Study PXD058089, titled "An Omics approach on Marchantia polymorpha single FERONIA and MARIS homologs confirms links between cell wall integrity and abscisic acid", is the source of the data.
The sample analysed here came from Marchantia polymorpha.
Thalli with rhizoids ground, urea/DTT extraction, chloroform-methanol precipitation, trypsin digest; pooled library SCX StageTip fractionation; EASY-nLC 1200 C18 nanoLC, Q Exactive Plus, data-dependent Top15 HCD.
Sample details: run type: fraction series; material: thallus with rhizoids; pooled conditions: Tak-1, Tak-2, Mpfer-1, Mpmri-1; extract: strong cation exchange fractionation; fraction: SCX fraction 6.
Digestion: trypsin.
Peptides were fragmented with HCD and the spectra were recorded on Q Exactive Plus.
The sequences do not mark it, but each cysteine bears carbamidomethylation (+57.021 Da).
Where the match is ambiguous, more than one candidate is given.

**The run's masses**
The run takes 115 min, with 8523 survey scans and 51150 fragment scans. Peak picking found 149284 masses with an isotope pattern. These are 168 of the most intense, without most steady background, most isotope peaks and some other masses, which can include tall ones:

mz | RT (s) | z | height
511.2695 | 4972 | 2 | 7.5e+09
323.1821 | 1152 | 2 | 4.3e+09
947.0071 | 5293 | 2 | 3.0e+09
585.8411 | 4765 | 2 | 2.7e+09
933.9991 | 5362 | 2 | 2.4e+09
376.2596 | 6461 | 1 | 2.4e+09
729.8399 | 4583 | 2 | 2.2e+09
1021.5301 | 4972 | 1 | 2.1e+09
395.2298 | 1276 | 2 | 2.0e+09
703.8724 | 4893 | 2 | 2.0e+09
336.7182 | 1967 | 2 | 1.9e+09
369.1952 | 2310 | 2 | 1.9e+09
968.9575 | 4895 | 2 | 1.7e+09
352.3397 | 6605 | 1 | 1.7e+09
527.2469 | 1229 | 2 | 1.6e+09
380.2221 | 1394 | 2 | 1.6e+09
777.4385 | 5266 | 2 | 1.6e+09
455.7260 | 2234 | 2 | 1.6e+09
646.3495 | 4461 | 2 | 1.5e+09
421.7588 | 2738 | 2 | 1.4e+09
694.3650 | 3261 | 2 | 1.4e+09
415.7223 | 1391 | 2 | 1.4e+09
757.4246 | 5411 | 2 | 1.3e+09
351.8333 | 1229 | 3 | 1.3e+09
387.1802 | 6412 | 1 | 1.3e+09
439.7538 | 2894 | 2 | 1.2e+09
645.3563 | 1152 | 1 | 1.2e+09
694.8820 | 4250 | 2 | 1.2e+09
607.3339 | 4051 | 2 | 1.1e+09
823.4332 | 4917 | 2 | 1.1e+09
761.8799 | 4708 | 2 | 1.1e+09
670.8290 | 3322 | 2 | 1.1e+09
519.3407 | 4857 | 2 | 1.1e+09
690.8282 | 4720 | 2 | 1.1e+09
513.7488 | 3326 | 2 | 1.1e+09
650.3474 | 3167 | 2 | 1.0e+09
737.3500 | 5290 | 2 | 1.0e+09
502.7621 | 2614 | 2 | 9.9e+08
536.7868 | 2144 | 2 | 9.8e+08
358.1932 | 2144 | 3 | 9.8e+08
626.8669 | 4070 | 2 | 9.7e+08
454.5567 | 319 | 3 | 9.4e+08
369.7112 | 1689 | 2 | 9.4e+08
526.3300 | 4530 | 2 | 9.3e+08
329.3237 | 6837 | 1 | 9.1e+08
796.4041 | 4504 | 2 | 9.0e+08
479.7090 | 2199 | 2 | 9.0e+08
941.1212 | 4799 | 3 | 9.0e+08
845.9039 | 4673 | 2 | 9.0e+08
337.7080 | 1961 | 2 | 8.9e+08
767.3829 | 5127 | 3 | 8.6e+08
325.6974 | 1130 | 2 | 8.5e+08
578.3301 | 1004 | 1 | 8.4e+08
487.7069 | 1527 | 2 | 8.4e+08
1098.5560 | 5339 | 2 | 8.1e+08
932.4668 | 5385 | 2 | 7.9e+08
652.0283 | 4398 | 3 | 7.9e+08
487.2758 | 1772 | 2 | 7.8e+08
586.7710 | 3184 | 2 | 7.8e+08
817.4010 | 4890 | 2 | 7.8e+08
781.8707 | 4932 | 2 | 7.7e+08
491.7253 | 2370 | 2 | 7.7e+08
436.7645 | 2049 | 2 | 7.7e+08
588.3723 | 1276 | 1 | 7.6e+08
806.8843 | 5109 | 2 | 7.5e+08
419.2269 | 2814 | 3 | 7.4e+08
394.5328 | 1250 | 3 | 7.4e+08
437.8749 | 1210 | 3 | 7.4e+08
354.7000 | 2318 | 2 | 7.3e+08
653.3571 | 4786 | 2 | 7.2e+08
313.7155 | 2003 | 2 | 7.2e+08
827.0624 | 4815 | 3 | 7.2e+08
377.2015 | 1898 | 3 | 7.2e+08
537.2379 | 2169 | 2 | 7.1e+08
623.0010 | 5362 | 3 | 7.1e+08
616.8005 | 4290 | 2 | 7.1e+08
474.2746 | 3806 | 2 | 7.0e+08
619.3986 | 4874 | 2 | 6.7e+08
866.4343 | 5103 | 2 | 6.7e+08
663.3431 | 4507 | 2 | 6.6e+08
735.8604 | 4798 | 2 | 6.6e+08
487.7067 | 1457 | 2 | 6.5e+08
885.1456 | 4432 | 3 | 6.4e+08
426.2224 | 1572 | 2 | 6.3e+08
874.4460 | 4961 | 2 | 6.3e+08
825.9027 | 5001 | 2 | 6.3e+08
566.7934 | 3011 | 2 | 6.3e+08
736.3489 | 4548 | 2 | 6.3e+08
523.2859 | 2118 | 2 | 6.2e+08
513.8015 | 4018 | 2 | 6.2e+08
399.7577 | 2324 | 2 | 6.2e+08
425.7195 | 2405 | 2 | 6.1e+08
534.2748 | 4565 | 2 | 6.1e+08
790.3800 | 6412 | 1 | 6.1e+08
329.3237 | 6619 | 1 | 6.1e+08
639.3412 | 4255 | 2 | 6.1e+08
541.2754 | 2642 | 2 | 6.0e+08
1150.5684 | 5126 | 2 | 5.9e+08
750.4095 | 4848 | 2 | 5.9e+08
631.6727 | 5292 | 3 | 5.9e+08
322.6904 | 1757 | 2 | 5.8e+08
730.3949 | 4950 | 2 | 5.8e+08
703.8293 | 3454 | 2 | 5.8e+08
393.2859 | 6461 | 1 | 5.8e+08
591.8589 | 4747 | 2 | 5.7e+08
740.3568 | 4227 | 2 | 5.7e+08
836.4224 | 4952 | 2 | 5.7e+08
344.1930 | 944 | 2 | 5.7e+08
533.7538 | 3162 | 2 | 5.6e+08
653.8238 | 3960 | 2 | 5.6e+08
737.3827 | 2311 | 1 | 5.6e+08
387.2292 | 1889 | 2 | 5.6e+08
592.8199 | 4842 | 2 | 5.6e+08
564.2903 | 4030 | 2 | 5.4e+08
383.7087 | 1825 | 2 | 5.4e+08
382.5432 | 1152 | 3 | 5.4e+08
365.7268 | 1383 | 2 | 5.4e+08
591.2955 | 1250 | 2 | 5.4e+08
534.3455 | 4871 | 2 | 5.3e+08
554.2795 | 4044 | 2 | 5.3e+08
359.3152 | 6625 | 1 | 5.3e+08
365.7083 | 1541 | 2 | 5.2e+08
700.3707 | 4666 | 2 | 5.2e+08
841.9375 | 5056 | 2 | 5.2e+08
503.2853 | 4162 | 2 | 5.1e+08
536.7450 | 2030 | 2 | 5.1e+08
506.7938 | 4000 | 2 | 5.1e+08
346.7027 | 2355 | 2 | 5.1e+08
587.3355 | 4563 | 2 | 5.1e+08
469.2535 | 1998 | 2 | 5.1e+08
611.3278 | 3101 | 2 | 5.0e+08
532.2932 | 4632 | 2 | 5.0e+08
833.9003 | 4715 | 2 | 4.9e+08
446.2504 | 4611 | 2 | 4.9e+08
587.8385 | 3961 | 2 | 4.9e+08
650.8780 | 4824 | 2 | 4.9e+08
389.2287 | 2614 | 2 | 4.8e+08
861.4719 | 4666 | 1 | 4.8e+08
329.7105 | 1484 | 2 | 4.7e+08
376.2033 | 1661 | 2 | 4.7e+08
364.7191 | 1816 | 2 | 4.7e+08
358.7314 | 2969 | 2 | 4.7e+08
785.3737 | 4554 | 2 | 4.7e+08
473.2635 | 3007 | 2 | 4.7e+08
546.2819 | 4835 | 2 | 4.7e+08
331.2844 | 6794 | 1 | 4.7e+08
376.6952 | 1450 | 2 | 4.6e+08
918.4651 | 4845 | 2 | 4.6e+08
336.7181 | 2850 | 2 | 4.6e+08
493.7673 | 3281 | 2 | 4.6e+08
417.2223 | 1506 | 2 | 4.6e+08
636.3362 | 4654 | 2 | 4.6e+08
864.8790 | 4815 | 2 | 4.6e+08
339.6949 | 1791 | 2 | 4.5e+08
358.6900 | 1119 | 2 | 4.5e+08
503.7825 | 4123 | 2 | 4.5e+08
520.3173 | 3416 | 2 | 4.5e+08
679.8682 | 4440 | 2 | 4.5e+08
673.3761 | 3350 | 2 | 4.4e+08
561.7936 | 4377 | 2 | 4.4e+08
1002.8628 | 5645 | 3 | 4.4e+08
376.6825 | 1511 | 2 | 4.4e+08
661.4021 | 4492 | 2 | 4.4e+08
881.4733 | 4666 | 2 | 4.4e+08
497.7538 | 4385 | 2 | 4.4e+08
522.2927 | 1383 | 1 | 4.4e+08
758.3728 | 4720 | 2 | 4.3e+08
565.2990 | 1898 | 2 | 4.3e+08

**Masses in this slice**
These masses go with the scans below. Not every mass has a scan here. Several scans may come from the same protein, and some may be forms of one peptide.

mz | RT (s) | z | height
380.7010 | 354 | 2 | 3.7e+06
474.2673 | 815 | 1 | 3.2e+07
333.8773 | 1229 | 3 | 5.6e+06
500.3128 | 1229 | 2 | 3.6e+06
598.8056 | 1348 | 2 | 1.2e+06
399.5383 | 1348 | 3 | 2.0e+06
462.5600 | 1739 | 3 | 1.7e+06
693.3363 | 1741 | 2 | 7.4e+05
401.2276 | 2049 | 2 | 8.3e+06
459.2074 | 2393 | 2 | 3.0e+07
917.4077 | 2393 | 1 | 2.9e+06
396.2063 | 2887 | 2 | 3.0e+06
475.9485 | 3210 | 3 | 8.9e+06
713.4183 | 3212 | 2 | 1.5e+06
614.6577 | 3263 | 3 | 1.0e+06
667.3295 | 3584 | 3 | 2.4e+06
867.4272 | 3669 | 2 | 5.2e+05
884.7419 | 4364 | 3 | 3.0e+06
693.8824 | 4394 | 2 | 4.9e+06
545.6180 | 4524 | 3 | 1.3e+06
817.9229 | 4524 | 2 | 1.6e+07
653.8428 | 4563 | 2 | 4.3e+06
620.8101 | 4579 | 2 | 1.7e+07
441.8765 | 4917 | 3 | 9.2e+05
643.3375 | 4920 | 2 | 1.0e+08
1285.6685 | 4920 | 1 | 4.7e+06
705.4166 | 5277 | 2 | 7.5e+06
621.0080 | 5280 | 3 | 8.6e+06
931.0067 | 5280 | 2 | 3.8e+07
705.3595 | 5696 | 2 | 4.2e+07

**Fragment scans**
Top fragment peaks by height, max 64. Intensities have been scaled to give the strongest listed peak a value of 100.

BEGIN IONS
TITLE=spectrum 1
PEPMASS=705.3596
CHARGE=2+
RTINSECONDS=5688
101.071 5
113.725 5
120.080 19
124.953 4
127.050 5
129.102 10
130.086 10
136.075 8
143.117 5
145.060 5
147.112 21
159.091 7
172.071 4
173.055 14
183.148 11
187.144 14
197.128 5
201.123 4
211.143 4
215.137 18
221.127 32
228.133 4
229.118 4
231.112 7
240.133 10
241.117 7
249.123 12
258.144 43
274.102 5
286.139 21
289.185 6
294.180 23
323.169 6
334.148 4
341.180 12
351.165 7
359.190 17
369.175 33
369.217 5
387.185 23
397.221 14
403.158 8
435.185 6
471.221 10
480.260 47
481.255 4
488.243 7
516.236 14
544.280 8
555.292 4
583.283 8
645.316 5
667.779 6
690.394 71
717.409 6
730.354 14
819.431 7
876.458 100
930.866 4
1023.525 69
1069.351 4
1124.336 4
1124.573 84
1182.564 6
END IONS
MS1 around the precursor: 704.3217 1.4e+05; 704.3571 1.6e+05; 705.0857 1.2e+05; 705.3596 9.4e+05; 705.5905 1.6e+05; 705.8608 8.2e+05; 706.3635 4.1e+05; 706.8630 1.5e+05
Peak annotations: {"imm F": 120.080, "y1-H2O": 129.102, "y1-NH3": 130.086, "a2": 145.060, "y1": 147.112, "imm W": 159.091, "b2": 173.055, "int. PI-CO": 183.148, "int. IT-CO": 187.144, "int. IT-H2O": 197.128, "int. PI": 211.143, "int. IT": 215.137, "int. TF-CO": 221.127, "int. TF-H2O": 231.112, "int. TF": 249.123, "a3": 258.144, "b3": 286.139, "y2": 294.180, "a4": 359.190, "b4-H2O": 369.175, "b4": 387.185, "int. PIW": 397.221, "int. TFGE": 435.185, "y3": 480.260, "y5": 690.394, "y6": 819.431, "y7": 876.458, "y8": 1023.525, "y9": 1124.573}
Suggested sequence: N(+0.98)GITFGEPIWFK, 0.98
Source protein: Chlorophyll a-b binding protein, chloroplastic (AXG93_2886s1110, A0A176WMR9)

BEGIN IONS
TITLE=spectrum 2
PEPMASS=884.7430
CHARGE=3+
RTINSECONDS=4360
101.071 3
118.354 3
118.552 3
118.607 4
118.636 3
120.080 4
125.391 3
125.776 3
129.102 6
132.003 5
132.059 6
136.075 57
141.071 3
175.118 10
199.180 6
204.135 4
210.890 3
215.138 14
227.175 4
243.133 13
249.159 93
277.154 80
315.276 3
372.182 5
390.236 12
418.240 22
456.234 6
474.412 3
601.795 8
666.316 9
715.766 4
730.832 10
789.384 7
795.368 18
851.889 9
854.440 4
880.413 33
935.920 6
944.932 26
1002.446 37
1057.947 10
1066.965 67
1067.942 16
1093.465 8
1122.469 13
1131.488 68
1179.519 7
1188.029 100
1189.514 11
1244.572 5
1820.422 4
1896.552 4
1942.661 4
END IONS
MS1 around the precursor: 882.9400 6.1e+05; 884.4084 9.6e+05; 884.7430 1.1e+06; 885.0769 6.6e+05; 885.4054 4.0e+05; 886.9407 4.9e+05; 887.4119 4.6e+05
Peak annotations: {"imm Q": 101.071, "imm Y": 136.075, "y1": 175.118, "int. LL-CO": 199.180, "int. LE-CO": 215.138, "int. LL": 227.175, "int. LE": 243.133, "a2": 249.159, "b2": 277.154, "b3": 390.236, "y4": 418.240, "y11^2+": 601.795, "y12^2+": 666.316, "y13^2+": 730.832, "y8": 789.384, "y16^2+": 880.413, "y17-H2O^2+": 935.920, "y17^2+": 944.932, "y18^2+": 1002.446, "y19^2+": 1066.965, "y20^2+": 1131.488, "y21-NH3^2+": 1179.519, "y21^2+": 1188.029, "y22^2+": 1244.572}
Suggested sequence: YLLEEDEGIEEERQEANADVSGR as its M+1 isotope, 0.99
Source protein: WD repeat-containing protein 55 (AXG93_673s1250, A0A176WIB8)

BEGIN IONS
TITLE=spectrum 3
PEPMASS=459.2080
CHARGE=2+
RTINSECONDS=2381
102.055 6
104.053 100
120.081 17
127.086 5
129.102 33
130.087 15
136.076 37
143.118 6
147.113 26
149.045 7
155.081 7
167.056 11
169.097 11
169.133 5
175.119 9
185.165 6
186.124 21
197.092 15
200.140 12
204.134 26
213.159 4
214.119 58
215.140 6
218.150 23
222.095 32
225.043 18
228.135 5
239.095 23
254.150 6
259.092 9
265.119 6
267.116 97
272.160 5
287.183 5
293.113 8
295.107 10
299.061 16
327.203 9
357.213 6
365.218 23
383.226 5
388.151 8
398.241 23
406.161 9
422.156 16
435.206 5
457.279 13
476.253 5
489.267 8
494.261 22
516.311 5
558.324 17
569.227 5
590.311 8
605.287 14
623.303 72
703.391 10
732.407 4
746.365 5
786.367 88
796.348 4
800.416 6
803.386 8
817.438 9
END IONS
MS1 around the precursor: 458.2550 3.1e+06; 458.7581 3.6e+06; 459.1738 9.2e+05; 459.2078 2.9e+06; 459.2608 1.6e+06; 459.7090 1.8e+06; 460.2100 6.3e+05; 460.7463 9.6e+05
Peak annotations: {"imm E": 102.055, "imm M": 104.053, "imm F": 120.081, "y1-H2O": 129.102, "y1-NH3": 130.087, "imm Y": 136.076, "y1": 147.113, "y2-H2O": 200.140, "y2": 218.150, "int. EE": 259.092, "int. YE-CO": 265.119, "a2": 267.116, "int. YE": 293.113, "y3": 365.218, "int. EEF-H2O": 388.151, "int. EEF": 406.161, "int. YEE": 422.156, "y4-H2O": 476.253, "y4": 494.261, "int. YEEF": 569.227, "y5-H2O": 605.287, "y5": 623.303, "y6": 786.367}
Suggested sequence: MYEEFAK, 0.99
Source protein: Carboxypeptidase (Mp_7g07030, A0AAF6BWY5)

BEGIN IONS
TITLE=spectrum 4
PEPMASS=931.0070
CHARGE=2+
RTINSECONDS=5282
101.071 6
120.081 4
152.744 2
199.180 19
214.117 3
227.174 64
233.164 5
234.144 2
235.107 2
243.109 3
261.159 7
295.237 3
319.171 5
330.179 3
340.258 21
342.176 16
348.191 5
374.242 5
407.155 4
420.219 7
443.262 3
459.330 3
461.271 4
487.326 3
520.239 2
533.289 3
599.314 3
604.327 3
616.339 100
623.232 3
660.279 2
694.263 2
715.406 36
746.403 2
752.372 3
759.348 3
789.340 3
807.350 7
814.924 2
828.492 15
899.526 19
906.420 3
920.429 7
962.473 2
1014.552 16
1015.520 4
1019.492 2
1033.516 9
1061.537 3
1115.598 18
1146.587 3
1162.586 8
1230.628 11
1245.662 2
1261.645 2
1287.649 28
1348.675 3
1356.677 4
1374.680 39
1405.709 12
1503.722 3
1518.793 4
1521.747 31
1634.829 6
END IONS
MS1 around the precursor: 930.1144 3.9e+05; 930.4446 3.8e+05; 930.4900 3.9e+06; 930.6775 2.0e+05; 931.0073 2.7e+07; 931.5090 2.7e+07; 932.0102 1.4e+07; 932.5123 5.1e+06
Peak annotations: {"imm F": 120.081, "a2": 199.180, "b2": 227.174, "int. IF-CO": 233.164, "int. FS": 235.107, "int. IF": 261.159, "y3": 319.171, "int. IFS-H2O": 330.179, "b3": 340.258, "int. IFS": 348.191, "int. LIF": 374.242, "int. FSGD": 407.155, "y4": 420.219, "a4": 459.330, "int. LIFS": 461.271, "b4": 487.326, "y6-NH3": 599.314, "y6": 616.339, "y7": 715.406, "b7": 746.403, "y15-H2O^2+": 752.372, "y8": 828.492, "y9": 899.526, "b9": 962.473, "y10": 1014.552, "b10": 1033.516, "y11": 1115.598, "y12": 1230.628, "b12": 1245.662, "y13": 1287.649, "y14-H2O": 1356.677, "y14": 1374.680, "y15": 1521.747, "y16": 1634.829}
Suggested sequence: ILIFSGDTDAIVPVTGSR, 0.99
Source protein: Carboxypeptidase (Mp_7g07030, A0AAF6BWY5)
Another precursor seems to contribute: VNQIGSVTESIQAALDSK [z=2] - b2 214.117, y2 234.144, b3 342.176, y5 533.289, y6 604.327, y10 1061.537, y11 1162.586, y14 1405.709, y15 1518.793

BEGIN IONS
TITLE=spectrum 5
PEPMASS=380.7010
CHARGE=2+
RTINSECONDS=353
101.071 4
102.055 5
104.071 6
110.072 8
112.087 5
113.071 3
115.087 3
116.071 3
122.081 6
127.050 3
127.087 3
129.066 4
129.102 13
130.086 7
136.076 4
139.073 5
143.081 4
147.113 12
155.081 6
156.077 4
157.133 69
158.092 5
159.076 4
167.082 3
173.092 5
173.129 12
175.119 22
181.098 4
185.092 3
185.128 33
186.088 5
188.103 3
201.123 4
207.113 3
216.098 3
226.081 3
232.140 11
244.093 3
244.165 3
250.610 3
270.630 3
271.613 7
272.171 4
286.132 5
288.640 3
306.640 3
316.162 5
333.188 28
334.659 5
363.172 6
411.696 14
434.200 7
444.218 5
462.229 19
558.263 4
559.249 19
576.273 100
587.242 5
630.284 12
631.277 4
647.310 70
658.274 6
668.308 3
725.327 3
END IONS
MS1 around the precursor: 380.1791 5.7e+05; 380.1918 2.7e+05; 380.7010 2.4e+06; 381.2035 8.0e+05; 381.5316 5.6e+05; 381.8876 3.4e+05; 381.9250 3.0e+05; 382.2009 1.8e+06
Peak annotations: {"imm E": 102.055, "imm R-NH3": 112.087, "a2": 157.133, "y1-NH3": 158.092, "int. TG": 159.076, "y1": 175.119, "b2": 185.128, "int. AN": 186.088, "int. NE-CO": 216.098, "int. NE-H2O": 226.081, "y2": 232.140, "int. NE": 244.093, "y5^2+": 288.640, "y3-NH3": 316.162, "y3": 333.188, "y4-H2O": 444.218, "y4": 462.229, "y5-H2O": 558.263, "y5-NH3": 559.249, "y5": 576.273, "y6-NH3": 630.284, "y6": 647.310}
Suggested sequence: LANETGR, 0.99
Source protein: Plastid lipid-associated protein/fibrillin conserved domain-containing protein (AXG93_4360s1260, A0A176W316)

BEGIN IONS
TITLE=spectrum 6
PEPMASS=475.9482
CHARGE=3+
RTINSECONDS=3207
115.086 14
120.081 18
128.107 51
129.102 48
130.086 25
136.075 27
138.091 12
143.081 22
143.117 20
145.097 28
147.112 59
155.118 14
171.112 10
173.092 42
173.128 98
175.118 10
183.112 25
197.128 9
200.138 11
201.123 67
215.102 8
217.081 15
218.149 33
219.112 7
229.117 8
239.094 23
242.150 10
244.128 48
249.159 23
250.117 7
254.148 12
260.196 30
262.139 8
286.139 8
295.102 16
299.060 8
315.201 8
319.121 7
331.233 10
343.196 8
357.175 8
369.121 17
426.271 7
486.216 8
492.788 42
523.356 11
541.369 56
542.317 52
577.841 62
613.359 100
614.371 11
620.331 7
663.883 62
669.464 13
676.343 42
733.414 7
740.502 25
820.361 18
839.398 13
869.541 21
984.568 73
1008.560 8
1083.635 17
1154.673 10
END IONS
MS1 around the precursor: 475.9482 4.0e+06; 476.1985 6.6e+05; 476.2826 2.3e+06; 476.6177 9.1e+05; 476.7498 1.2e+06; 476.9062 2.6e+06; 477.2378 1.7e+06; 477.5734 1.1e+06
Peak annotations: {"int. AA-CO": 115.086, "y1-H2O": 129.102, "y1-NH3": 130.086, "int. AA": 143.081, "int. AV-CO": 143.117, "int. TA-CO": 145.097, "y1": 147.112, "int. AV": 171.112, "int. TA": 173.092, "a2": 173.128, "b2-H2O": 183.112, "y2-H2O": 200.138, "b2": 201.123, "int. VD": 215.102, "y2": 218.149, "int. AAV": 242.150, "int. TAA": 244.128, "b3-H2O": 254.148, "int. AVD": 286.139, "a4": 315.201, "y3": 331.233, "b4": 343.196, "int. AAVD": 357.175, "y8-H2O^2+": 426.271, "y9^2+": 492.788, "y5": 541.369, "y10^2+": 542.317, "y11^2+": 577.841, "y12^2+": 613.359, "y13^2+": 663.883, "y6": 669.464, "y7": 740.502, "y8": 869.541, "y9": 984.568, "y10": 1083.635, "y11": 1154.673}
Suggested sequence: VTAAVDEAKPLLAK, 0.99
Source protein: Mce/MlaD domain-containing protein (AXG93_2960s1170, A0A176W732)

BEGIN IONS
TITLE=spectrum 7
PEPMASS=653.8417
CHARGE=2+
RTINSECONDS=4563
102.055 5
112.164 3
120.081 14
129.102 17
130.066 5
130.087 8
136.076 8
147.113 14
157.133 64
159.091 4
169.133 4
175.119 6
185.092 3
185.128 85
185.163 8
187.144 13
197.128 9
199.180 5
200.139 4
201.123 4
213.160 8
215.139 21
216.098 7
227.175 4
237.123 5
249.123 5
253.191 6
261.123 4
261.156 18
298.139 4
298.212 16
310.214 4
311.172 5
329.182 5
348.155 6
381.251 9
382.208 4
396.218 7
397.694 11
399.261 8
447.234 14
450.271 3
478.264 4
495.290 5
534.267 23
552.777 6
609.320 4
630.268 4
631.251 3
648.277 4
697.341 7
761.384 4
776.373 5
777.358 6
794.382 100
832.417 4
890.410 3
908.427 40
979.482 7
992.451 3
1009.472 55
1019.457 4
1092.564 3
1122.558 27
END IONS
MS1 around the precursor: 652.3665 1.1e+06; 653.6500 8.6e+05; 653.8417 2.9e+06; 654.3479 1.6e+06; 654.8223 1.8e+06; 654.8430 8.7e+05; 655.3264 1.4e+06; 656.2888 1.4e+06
Peak annotations: {"y1-H2O": 129.102, "y1-NH3": 130.087, "imm Y": 136.076, "y1": 147.113, "a2": 157.133, "imm W": 159.091, "b2": 185.128, "int. LT-CO": 187.144, "int. LT-H2O": 197.128, "int. LL-CO": 199.180, "int. LT": 215.139, "int. TN": 216.098, "int. LL": 227.175, "int. PY": 261.123, "y2": 261.156, "b3": 298.212, "int. LTN-H2O": 311.172, "int. LTN": 329.182, "int. PYS": 348.155, "b4-H2O": 381.251, "y6^2+": 397.694, "b4": 399.261, "y3": 447.234, "b5-H2O": 495.290, "y4": 534.267, "y9-H2O^2+": 552.777, "y10-H2O^2+": 609.320, "int. PYSWN": 648.277, "y6-H2O": 776.373, "y6-NH3": 777.358, "y6": 794.382, "y7-H2O": 890.410, "y7": 908.427, "y8-NH3": 992.451, "y8": 1009.472, "y9": 1122.558}
Suggested sequence: ALLTNPYSWNK, 0.99
Source protein: Carboxypeptidase (Mp_7g07030, A0AAF6BWY5)

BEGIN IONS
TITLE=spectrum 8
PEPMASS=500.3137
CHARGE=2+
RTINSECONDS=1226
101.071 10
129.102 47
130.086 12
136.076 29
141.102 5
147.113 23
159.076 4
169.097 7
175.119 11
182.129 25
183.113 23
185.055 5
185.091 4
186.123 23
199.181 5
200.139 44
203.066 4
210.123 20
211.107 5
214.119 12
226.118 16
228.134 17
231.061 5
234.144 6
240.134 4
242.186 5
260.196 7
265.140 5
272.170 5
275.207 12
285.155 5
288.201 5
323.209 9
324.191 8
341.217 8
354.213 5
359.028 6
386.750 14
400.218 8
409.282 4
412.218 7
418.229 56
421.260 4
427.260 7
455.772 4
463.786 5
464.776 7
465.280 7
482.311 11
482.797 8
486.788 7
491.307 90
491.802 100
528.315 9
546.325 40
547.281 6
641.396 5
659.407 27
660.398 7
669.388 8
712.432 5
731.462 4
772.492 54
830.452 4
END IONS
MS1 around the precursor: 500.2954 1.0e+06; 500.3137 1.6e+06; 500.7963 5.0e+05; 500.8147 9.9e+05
Peak annotations: {"a1": 101.071, "y1-H2O": 129.102, "y1-NH3": 130.086, "y1": 147.113, "int. PS": 185.091, "a2": 200.139, "b2-H2O": 210.123, "b2-NH3": 211.107, "b2": 228.134, "y2": 234.144, "int. IK": 242.186, "b3-H2O": 323.209, "b3-NH3": 324.191, "b3": 341.217, "y7^2+": 386.750, "y4-H2O": 400.218, "y4": 418.229, "b8^2+": 427.260, "p-H2O^2+": 491.307, "p-NH3^2+": 491.802, "y5-H2O": 528.315, "y5": 546.325, "y6-H2O": 641.396, "y6": 659.407, "y7": 772.492}
Suggested sequence: QVLIKPSSK, 0.99
Source protein: 40S ribosomal protein S15a (AXG93_209s1160, A0A176W5G8)

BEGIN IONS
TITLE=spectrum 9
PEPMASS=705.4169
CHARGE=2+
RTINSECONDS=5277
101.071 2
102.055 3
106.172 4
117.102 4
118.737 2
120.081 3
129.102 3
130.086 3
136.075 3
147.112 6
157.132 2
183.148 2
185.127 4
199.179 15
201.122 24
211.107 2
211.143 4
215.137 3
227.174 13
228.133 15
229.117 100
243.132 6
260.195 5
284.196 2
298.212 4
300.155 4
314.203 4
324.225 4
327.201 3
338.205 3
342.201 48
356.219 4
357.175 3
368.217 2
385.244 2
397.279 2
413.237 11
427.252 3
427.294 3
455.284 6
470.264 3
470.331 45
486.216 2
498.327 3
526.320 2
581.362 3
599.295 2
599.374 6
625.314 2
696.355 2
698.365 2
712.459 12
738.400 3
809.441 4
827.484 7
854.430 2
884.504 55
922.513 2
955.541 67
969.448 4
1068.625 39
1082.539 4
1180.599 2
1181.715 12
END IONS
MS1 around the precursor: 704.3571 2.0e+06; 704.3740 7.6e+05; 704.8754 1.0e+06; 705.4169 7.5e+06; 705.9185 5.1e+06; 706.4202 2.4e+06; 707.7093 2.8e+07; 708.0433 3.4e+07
Peak annotations: {"imm E": 102.055, "y1-H2O": 129.102, "y1-NH3": 130.086, "y1": 147.112, "int. LA-CO": 157.132, "int. PL-CO": 183.148, "int. LA": 185.127, "int. IL-CO": 199.179, "a2": 201.122, "b2-H2O": 211.107, "int. PL": 211.143, "int. EI-CO": 215.137, "int. IL": 227.174, "b2": 229.117, "int. EI": 243.132, "y2": 260.195, "int. ILA": 298.212, "a3": 314.203, "int. PLL": 324.225, "int. EIL-H2O": 338.205, "b3": 342.201, "int. EIL": 356.219, "int. LAGD": 357.175, "int. EILA": 427.252, "b4": 455.284, "y4": 470.331, "a5": 498.327, "b5": 526.320, "y5-H2O": 581.362, "y5": 599.374, "b7": 698.365, "y6": 712.459, "y7": 827.484, "y8": 884.504, "y9": 955.541, "y10": 1068.625, "y11": 1181.715}
Suggested sequence: VEILAGDIEPLLK, 0.99
Source protein: Mce/MlaD domain-containing protein (AXG93_2960s1170, A0A176W732)

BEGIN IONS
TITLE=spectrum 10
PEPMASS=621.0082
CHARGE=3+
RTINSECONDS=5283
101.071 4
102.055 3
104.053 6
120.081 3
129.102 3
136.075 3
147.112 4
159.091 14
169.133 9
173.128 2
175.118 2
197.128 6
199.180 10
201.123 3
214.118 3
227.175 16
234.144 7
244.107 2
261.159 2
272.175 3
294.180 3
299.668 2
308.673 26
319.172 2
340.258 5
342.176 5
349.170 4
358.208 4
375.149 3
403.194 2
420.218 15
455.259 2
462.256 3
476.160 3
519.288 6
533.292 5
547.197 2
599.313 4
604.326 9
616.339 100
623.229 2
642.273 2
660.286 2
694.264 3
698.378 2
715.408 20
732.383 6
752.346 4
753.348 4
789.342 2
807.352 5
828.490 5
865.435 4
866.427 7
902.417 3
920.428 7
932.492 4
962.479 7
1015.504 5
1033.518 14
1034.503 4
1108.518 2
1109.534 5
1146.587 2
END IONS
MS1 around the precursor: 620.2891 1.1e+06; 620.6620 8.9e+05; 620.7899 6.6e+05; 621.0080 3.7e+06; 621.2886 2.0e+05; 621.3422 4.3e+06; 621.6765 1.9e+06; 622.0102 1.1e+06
The same neutral mass as scan 4, in a different charge state and at about the same time. Shared peaks include that scan's b3, b9, b10, y3, y4, y6, y7 and y8.
Peak annotations: {"imm F": 120.081, "int. VP-CO": 169.133, "int. VT-CO": 173.128, "y1": 175.118, "int. VP": 197.128, "a2": 199.180, "int. VT": 201.123, "b2": 227.175, "int. IF": 261.159, "y6-H2O^2+": 299.668, "y6^2+": 308.673, "y3": 319.172, "b3": 340.258, "y7^2+": 358.208, "y4-NH3": 403.194, "y4": 420.218, "y5": 519.288, "y6-NH3": 599.313, "y6": 616.339, "y7-NH3": 698.378, "y7": 715.408, "y8": 828.490, "b9": 962.479, "b10-H2O": 1015.504, "b10": 1033.518}
Suggested sequence: ILIFSGDTDAIVPVTGSR, 0.99
Source protein: Carboxypeptidase (Mp_7g07030, A0AAF6BWY5)
Another precursor seems to contribute: VNQIGSVTESIQAALDSK [z=3] - y1 147.112, b2 214.118, y2 234.144, b3 342.176, y3 349.170, b4 455.259, y4 462.256, y5 533.292, y6 604.326, y7 732.383

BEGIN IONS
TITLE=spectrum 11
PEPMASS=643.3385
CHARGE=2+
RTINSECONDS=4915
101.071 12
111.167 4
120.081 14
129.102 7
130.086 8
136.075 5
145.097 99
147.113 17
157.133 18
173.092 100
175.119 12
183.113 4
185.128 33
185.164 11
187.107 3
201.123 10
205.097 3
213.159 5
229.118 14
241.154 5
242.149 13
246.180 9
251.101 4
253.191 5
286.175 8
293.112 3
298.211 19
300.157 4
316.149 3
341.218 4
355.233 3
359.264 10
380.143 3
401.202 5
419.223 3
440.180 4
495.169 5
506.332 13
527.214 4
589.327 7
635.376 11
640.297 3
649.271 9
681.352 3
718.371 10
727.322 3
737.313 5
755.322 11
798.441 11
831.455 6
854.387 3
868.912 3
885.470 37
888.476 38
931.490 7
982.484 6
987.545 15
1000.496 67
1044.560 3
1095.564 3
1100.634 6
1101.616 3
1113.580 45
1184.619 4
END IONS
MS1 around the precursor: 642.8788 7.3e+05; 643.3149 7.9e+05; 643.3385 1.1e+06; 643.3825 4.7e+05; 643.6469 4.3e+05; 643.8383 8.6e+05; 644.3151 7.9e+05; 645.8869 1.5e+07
Peak annotations: {"imm F": 120.081, "y1-H2O": 129.102, "y1-NH3": 130.086, "imm Y": 136.075, "a2": 145.097, "y1": 147.113, "int. AL-CO": 157.133, "b2": 173.092, "int. AL": 185.128, "int. LV-CO": 185.164, "int. LD-CO": 201.123, "int. LV": 213.159, "int. LD": 229.118, "y2": 246.180, "int. SY": 251.101, "b3": 286.175, "int. YE": 293.112, "int. ALD": 300.157, "int. LDS": 316.149, "y3": 359.264, "int. SYE": 380.143, "b4": 401.202, "int. YEF": 440.180, "int. DSYE": 495.169, "y4": 506.332, "int. SYEF": 527.214, "y5": 635.376, "y6": 798.441, "y7": 885.470, "y8-H2O": 982.484, "y8": 1000.496, "y9-H2O": 1095.564, "y9": 1113.580, "y10": 1184.619}
Suggested sequence: TALDSYEFLVK, 0.99
Source protein: Carboxypeptidase (Mp_7g07030, A0AAF6BWY5)

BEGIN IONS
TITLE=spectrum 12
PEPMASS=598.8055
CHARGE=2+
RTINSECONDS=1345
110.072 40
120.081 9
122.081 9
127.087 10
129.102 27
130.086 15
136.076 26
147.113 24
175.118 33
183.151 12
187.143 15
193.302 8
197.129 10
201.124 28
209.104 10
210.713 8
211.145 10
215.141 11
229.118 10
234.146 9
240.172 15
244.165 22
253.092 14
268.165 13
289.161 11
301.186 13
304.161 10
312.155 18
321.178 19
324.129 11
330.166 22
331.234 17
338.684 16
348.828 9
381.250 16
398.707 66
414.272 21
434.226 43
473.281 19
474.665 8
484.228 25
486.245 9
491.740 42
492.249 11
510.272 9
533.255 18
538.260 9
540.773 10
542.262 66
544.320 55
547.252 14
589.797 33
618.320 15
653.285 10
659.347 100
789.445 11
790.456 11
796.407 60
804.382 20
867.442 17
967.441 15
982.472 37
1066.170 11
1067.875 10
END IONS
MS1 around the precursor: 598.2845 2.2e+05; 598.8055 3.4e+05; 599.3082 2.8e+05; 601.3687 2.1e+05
Peak annotations: {"imm H": 110.072, "y1": 175.118, "a2": 187.143, "b2-H2O": 197.129, "int. AH": 209.104, "b2": 215.141, "int. HD": 253.092, "y2": 289.161, "b3-H2O": 312.155, "int. DAH": 324.129, "b3": 330.166, "y7^2+": 398.707, "y8^2+": 434.226, "y4": 473.281, "y9^2+": 491.740, "y10-H2O^2+": 533.255, "b5": 538.260, "y10^2+": 542.262, "y5": 544.320, "p-H2O^2+": 589.797, "b6": 653.285, "y6": 659.347, "y7": 796.407, "y8": 867.442, "y9": 982.472}
Suggested sequence: LTDAHDAAINR, 0.99
Source protein: WD repeat-containing protein 55 (AXG93_673s1250, A0A176WIB8)

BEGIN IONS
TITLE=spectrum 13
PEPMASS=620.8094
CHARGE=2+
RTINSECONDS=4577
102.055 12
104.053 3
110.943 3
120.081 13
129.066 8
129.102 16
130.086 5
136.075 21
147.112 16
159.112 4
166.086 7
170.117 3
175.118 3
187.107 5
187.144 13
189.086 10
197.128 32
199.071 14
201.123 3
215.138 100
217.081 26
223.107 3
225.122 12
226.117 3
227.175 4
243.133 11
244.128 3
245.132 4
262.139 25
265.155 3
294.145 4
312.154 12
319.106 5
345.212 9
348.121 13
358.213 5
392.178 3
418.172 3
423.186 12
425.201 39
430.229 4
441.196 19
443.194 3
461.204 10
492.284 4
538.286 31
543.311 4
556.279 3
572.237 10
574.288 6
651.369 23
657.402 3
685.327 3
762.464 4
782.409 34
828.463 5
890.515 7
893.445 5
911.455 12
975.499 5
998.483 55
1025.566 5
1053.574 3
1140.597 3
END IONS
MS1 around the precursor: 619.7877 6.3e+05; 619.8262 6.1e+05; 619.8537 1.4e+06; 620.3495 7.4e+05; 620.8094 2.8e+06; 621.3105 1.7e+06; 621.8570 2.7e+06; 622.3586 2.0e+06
Peak annotations: {"a1": 102.055, "imm M": 104.053, "y1-H2O": 129.102, "y1-NH3": 130.086, "imm Y": 136.075, "y1": 147.112, "int. SE-CO": 189.086, "int. SE-H2O": 199.071, "int. IS": 201.123, "a2": 215.138, "int. SE": 217.081, "b2-H2O": 225.122, "int. LL": 227.175, "b2": 243.133, "y2-H2O": 244.128, "int. ML": 245.132, "y2": 262.139, "b3-H2O": 312.154, "int. SEM": 348.121, "int. MLL": 358.213, "int. LYD": 392.178, "y3": 425.201, "b4-H2O": 441.196, "int. ISEM": 461.204, "y4": 538.286, "b5-H2O": 572.237, "y5": 651.369, "b6-H2O": 685.327, "y6": 782.409, "y7-H2O": 893.445, "y7": 911.455, "y8": 998.483}
Suggested sequence: EISEMLLYDK, 0.99
Source protein: Ribosome-binding factor A (Mp_1g03290, A0AAF6AL15)

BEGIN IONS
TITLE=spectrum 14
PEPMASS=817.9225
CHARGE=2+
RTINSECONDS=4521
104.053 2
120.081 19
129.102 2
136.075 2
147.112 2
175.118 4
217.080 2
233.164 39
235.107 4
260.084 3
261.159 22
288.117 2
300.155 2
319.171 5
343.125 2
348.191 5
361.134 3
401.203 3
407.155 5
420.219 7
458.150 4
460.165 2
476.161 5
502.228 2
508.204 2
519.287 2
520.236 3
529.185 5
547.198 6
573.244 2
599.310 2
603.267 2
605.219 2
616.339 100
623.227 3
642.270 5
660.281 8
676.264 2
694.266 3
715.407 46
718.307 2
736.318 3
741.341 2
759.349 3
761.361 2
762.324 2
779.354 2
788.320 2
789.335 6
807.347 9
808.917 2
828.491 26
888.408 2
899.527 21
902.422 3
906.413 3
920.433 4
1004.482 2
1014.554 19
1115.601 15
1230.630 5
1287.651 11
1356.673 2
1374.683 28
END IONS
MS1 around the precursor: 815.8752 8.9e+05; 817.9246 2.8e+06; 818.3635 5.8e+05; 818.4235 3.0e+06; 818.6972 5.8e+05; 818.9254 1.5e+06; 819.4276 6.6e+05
Relative to scan 4, the neutral mass is about 226.17 Da lighter. Recurring here: scan 4's y7, y8, y9, y10, y11, y12, y13 and y14. Moved by the same mass: scan 4's b4 to 261.159 (b2 here), b7 to 520.236 (b5 here), b9 to 736.318 (b7 here), b10 to 807.347 (b8 here).
Peak annotations: {"imm F": 120.081, "y1": 175.118, "int. DT": 217.080, "a2": 233.164, "int. FS": 235.107, "b2": 261.159, "int. TDA": 288.117, "int. DAI": 300.155, "y3": 319.171, "b3": 348.191, "int. SGDT": 361.134, "int. TDAI": 401.203, "int. FSGD": 407.155, "y4": 420.219, "b5-H2O": 502.228, "y5": 519.287, "b5": 520.236, "y6-NH3": 599.310, "y6": 616.339, "y7": 715.407, "b7-H2O": 718.307, "b7": 736.318, "a8": 779.354, "b8-H2O": 789.335, "b8": 807.347, "p-H2O^2+": 808.917, "y8": 828.491, "y9": 899.527, "b9-H2O": 902.422, "b9": 920.433, "y10": 1014.554, "y11": 1115.601, "y12": 1230.630, "y13": 1287.651, "y14-H2O": 1356.673, "y14": 1374.683}
Suggested sequence: IFSGDTDAIVPVTGSR, 0.99
Source protein: Carboxypeptidase (Mp_7g07030, A0AAF6BWY5)

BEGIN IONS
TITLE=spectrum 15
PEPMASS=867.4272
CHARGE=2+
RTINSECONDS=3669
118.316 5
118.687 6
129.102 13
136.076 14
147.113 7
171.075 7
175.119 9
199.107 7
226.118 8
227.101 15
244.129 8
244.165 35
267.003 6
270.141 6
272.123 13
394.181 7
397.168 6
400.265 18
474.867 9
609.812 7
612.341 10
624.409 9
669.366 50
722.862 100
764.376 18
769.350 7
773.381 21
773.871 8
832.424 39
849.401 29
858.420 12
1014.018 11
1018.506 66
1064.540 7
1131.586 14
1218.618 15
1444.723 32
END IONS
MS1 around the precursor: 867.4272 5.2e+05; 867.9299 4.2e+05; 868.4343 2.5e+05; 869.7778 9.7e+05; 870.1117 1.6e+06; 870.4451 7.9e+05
Peak annotations: {"y1-H2O": 129.102, "imm Y": 136.076, "y1": 147.113, "b2-H2O": 171.075, "int. TP": 199.107, "int. PE": 227.101, "y2": 244.165, "b3-H2O": 272.123, "y3": 400.265, "y10^2+": 609.812, "y5": 612.341, "y6": 669.366, "y12^2+": 722.862, "y13-H2O^2+": 764.376, "y13^2+": 773.381, "y7": 832.424, "p-H2O^2+": 858.420, "y8": 1018.506, "y9": 1131.586, "y10": 1218.618, "y12": 1444.723}
Suggested sequence: TSTPESIWYGPDRPK, 0.99
Source protein: Chlorophyll a-b binding protein, chloroplastic (AXG93_2886s1110, A0A176WMR9)

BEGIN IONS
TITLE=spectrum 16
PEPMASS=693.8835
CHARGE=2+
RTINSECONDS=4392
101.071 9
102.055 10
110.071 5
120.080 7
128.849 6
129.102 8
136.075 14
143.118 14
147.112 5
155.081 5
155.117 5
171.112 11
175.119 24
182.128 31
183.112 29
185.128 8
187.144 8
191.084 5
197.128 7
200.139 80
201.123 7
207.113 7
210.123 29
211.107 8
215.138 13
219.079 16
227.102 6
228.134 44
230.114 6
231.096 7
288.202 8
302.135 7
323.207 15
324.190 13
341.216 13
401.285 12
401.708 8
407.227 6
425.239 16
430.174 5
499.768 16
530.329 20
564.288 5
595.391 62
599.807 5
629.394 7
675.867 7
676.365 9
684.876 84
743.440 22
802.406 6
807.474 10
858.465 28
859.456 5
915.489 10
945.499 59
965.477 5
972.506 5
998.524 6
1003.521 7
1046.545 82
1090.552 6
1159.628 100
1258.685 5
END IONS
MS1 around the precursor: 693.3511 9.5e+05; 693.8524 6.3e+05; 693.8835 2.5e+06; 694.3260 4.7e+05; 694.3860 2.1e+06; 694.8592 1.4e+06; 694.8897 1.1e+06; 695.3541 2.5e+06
Peak annotations: {"a1": 101.071, "imm E": 102.055, "y1": 175.119, "int. LT-CO": 187.144, "int. LT-H2O": 197.128, "a2": 200.139, "b2-H2O": 210.123, "b2-NH3": 211.107, "int. LT": 215.138, "b2": 228.134, "y2": 288.202, "b3-H2O": 323.207, "b3-NH3": 324.190, "b3": 341.216, "y3": 401.285, "b4-NH3": 425.239, "y4": 530.329, "y5": 629.394, "p-H2O^2+": 684.876, "y6": 743.440, "y7": 858.465, "y8": 945.499, "y9": 1046.545, "y10": 1159.628, "y11": 1258.685}
Suggested sequence: QVLTSDNVELLR, 0.99
Source protein: Mce/MlaD domain-containing protein (AXG93_2960s1170, A0A176W732)

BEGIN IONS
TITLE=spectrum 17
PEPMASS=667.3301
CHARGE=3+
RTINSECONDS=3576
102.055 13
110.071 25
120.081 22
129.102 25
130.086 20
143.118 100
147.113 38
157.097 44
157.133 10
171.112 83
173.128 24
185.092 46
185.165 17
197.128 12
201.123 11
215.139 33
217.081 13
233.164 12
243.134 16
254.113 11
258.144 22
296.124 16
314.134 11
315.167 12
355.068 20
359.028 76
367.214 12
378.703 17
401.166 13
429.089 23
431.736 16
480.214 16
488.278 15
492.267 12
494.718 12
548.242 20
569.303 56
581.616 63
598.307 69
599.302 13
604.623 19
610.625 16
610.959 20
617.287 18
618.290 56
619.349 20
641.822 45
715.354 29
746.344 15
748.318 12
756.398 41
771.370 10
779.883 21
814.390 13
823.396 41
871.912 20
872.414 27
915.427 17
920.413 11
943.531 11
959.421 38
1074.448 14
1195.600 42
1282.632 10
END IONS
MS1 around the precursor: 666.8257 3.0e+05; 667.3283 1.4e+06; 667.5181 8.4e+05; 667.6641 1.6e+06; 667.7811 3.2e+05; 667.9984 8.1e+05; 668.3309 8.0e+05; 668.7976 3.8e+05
Peak annotations: {"imm E": 102.055, "imm H": 110.071, "imm F": 120.081, "y1-H2O": 129.102, "y1-NH3": 130.086, "a2": 143.118, "y1": 147.113, "int. SP-CO": 157.097, "b2": 171.112, "int. SP": 185.092, "int. SE": 217.081, "b3": 258.144, "int. PSE-H2O": 296.124, "int. PSE": 314.134, "y7^2+": 378.703, "int. SPSE": 401.166, "y9^2+": 492.267, "y16^3+": 581.616, "y11^2+": 598.307, "y17^3+": 610.625, "y17^3+ 13C": 610.959, "y12^2+": 641.822, "y13^2+": 715.354, "y7": 756.398, "y14-NH3^2+": 771.370, "y14^2+": 779.883, "y15-H2O^2+": 814.390, "y15^2+": 823.396, "y16^2+": 871.912, "y16^2+ 13C": 872.414, "y17^2+": 915.427, "y11": 1195.600, "y12": 1282.632}
Suggested sequence: AVSPSEFSPDNIHSQSAVK, 0.99
Source protein: COBRA C-terminal domain-containing protein (Mp_1g18890, A0AAF6ARQ0)

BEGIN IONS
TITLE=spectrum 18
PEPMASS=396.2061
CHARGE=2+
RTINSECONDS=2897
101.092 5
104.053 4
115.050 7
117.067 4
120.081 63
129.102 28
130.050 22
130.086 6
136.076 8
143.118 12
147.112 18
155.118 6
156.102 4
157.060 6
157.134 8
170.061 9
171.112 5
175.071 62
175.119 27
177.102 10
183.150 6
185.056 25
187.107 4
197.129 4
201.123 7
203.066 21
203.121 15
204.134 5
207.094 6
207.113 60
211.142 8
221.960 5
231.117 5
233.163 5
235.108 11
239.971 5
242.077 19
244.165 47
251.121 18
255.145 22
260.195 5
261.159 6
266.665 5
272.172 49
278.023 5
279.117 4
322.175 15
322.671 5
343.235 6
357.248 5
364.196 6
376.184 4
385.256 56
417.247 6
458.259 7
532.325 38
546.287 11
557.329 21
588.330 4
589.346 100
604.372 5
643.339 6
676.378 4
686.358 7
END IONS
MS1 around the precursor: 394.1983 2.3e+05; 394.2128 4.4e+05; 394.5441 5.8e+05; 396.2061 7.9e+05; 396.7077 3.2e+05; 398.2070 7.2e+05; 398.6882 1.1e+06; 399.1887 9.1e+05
Peak annotations: {"imm F": 120.081, "a2": 175.071, "y1": 175.119, "int. LP-CO": 183.150, "b2-H2O": 185.056, "b2": 203.066, "int. LP": 211.142, "int. FL-CO": 233.163, "b3-H2O": 242.077, "y2-NH3": 255.145, "int. FL": 261.159, "y4^2+": 266.665, "y2": 272.172, "y3": 385.256, "y4": 532.325, "y5": 589.346, "y6": 676.378}
Suggested sequence: DSGFLPR, 0.99
Source protein: COBRA C-terminal domain-containing protein (Mp_1g18890, A0AAF6ARQ0)

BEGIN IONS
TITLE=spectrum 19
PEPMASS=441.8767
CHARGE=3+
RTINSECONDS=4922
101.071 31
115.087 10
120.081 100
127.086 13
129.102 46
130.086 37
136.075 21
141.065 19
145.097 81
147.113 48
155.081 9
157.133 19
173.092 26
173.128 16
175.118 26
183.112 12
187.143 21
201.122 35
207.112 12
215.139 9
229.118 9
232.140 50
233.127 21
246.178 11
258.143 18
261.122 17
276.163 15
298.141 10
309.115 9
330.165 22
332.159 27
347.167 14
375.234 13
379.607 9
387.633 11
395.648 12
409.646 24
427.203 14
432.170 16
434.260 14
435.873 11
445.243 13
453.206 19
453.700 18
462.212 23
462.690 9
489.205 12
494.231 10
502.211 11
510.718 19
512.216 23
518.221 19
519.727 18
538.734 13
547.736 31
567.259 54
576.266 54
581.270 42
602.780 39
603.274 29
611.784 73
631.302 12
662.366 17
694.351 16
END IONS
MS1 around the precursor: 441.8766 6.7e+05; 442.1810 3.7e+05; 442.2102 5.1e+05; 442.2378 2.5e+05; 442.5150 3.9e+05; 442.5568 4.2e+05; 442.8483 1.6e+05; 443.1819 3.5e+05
Relative to scan 11, the neutral mass is about 37.95 Da heavier. Shared peaks include scan 11's b2, y1 and y2.
Peak annotations: {"imm F": 120.081, "y1-H2O": 129.102, "y1-NH3": 130.086, "imm Y": 136.075, "a2": 145.097, "y1": 147.113, "b2-H2O": 155.081, "b2": 173.092, "int. LD-CO": 201.122, "int. LD": 229.118, "y2": 246.178, "p-H2O^3+": 435.873, "y7-H2O^2+": 453.206, "y7-NH3^2+": 453.700, "y7^2+": 462.212, "y8-H2O^2+": 510.718, "y8^2+": 519.727, "y9-H2O^2+": 567.259, "y9^2+": 576.266, "y10-H2O^2+": 602.780, "y10-NH3^2+": 603.274, "y10^2+": 611.784}
Suggested sequence: TALDSYEFLVK with a calcium ion in place of two protons (+37.947 Da); the site is not settled, 0.90
Source protein: Carboxypeptidase (Mp_7g07030, A0AAF6BWY5)

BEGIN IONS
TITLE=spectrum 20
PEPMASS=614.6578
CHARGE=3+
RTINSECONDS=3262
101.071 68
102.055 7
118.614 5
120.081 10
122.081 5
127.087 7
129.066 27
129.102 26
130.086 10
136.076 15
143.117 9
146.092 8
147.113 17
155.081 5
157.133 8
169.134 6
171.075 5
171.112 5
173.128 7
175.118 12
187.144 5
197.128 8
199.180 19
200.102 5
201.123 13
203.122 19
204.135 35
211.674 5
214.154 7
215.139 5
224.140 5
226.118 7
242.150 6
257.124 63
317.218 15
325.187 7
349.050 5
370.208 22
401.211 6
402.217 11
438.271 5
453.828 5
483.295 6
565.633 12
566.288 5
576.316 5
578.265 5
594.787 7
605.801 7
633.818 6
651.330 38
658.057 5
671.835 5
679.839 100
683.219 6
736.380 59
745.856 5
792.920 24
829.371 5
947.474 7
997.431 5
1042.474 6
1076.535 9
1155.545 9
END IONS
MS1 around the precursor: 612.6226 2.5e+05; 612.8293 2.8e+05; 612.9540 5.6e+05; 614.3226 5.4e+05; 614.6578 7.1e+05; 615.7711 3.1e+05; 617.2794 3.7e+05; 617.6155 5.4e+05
Peak annotations: {"a2": 101.071, "imm E": 102.055, "int. GP-CO": 127.087, "b2": 129.066, "y1-H2O": 129.102, "y1-NH3": 130.086, "int. LG-CO": 143.117, "y1": 147.113, "int. GP": 155.081, "int. LG": 171.112, "int. AQ": 200.102, "y2": 204.135, "int. QI-CO": 214.154, "int. PQ": 226.118, "int. QI": 242.150, "b3": 257.124, "y3": 317.218, "b4": 370.208, "b5": 483.295, "y5": 576.316, "y11^2+": 651.330, "y12^2+": 679.839, "y13^2+": 736.380, "y14^2+": 792.920, "y9": 1076.535}
Suggested sequence: GAQILGPQEQDKCVLGK as its M+1 isotope, 0.99
Source protein: COBRA C-terminal domain-containing protein (Mp_1g18890, A0AAF6ARQ0)

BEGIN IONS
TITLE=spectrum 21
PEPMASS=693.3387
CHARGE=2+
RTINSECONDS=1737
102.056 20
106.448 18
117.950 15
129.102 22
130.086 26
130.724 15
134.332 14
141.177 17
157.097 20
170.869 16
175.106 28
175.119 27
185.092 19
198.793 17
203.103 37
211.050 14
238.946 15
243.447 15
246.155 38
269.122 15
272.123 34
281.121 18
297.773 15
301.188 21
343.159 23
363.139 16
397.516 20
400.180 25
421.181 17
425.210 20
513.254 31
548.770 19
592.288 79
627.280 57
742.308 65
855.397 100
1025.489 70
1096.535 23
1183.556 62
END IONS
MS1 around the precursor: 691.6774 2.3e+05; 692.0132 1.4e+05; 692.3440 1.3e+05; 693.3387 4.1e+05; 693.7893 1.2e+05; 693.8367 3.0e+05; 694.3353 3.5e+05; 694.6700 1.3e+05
Peak annotations: {"imm E": 102.056, "a2": 175.106, "y1": 175.119, "b2-H2O": 185.092, "b2": 203.103, "y2": 246.155, "b3-H2O": 272.123, "b4-H2O": 343.159, "b5-H2O": 400.180, "y9^2+": 513.254, "y10^2+": 548.770, "y11^2+": 592.288, "y5": 627.280, "y6": 742.308, "y7": 855.397, "y9": 1025.489, "y10": 1096.535, "y11": 1183.556}
Suggested sequence: TTSAGIIDHDEAR, 0.99
Source protein: 40S ribosomal protein S15a (AXG93_209s1160, A0A176W5G8)

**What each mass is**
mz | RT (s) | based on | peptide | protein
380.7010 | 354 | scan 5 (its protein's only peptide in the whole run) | LANETGR | Plastid lipid-associated protein/fibrillin conserved domain-containing protein (A0A176W316) (rests on one peptide)
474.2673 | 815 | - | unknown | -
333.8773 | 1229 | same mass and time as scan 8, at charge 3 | QVLIKPSSK | 40S ribosomal protein S15a (A0A176W5G8)
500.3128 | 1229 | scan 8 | QVLIKPSSK | 40S ribosomal protein S15a (A0A176W5G8)
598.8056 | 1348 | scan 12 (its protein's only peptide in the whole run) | LTDAHDAAINR | WD repeat-containing protein 55 (A0A176WIB8) (rests on one peptide)
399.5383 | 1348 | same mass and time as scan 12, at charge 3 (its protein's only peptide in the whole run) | LTDAHDAAINR | WD repeat-containing protein 55 (A0A176WIB8) (rests on one peptide)
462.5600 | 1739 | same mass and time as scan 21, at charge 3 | TTSAGIIDHDEAR | 40S ribosomal protein S15a (A0A176W5G8)
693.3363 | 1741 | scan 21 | TTSAGIIDHDEAR | 40S ribosomal protein S15a (A0A176W5G8)
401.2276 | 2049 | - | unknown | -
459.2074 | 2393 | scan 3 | MYEEFAK | Carboxypeptidase (A0AAF6BWY5)
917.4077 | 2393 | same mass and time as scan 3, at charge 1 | MYEEFAK | Carboxypeptidase (A0AAF6BWY5)
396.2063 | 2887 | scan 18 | DSGFLPR | COBRA C-terminal domain-containing protein (A0AAF6ARQ0)
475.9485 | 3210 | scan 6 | VTAAVDEAKPLLAK | Mce/MlaD domain-containing protein (A0A176W732)
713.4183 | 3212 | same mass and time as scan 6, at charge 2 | VTAAVDEAKPLLAK | Mce/MlaD domain-containing protein (A0A176W732)
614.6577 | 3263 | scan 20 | GAQILGPQEQDKCVLGK as its M+1 isotope | COBRA C-terminal domain-containing protein (A0AAF6ARQ0)
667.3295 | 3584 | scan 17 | AVSPSEFSPDNIHSQSAVK | COBRA C-terminal domain-containing protein (A0AAF6ARQ0)
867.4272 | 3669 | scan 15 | TSTPESIWYGPDRPK | Chlorophyll a-b binding protein, chloroplastic (A0A176WMR9)
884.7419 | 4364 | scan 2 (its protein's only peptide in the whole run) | YLLEEDEGIEEERQEANADVSGR as its M+1 isotope | WD repeat-containing protein 55 (A0A176WIB8) (rests on one peptide)
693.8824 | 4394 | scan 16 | QVLTSDNVELLR | Mce/MlaD domain-containing protein (A0A176W732)
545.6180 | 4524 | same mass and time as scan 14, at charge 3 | IFSGDTDAIVPVTGSR | Carboxypeptidase (A0AAF6BWY5)
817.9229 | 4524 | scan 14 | IFSGDTDAIVPVTGSR | Carboxypeptidase (A0AAF6BWY5)
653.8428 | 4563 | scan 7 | ALLTNPYSWNK | Carboxypeptidase (A0AAF6BWY5)
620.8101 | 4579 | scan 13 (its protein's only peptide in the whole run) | EISEMLLYDK | Ribosome-binding factor A (A0AAF6AL15) (rests on one peptide)
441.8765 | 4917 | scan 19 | TALDSYEFLVK + a calcium ion in place of two protons (+37.947 Da) (site open) | Carboxypeptidase (A0AAF6BWY5)
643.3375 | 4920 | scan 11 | TALDSYEFLVK | Carboxypeptidase (A0AAF6BWY5)
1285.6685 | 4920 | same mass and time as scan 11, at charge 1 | TALDSYEFLVK | Carboxypeptidase (A0AAF6BWY5)
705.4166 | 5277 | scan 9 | VEILAGDIEPLLK | Mce/MlaD domain-containing protein (A0A176W732)
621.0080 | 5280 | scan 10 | ILIFSGDTDAIVPVTGSR | Carboxypeptidase (A0AAF6BWY5)
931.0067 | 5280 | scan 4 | ILIFSGDTDAIVPVTGSR | Carboxypeptidase (A0AAF6BWY5)
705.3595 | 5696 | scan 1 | N(+0.98)GITFGEPIWFK | Chlorophyll a-b binding protein, chloroplastic (A0A176WMR9)

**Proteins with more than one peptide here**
- Scans 1 and 15: 2 peptides of Chlorophyll a-b binding protein, chloroplastic (AXG93_2886s1110, A0A176WMR9). These scans cover residues 44-58 and 123-134 of its 267 residues.
- Scans 2 and 12: 2 peptides of WD repeat-containing protein 55 (AXG93_673s1250, A0A176WIB8). These scans cover residues 98-108 and 302-324 of its 381 residues.
- Scans 3, 4, 7, 10, 11, 14 and 19: 5 peptides of Carboxypeptidase (Mp_7g07030, A0AAF6BWY5). These scans cover residues 119-129, 160-170, 174-180 and 403-420 of its 486 residues.
- Scans 6, 9 and 16: 3 peptides of Mce/MlaD domain-containing protein (AXG93_2960s1170, A0A176W732). These scans cover residues 346-372 and 403-414 of its 460 residues.
- Scans 8 and 21: 2 peptides of 40S ribosomal protein S15a (AXG93_209s1160, A0A176W5G8). These scans cover residues 24-32 and 105-117 of its 130 residues.
- Scans 17, 18 and 20: 3 peptides of COBRA C-terminal domain-containing protein (Mp_1g18890, A0AAF6ARQ0). These scans cover residues 249-255, 309-325 and 420-438 of its 697 residues.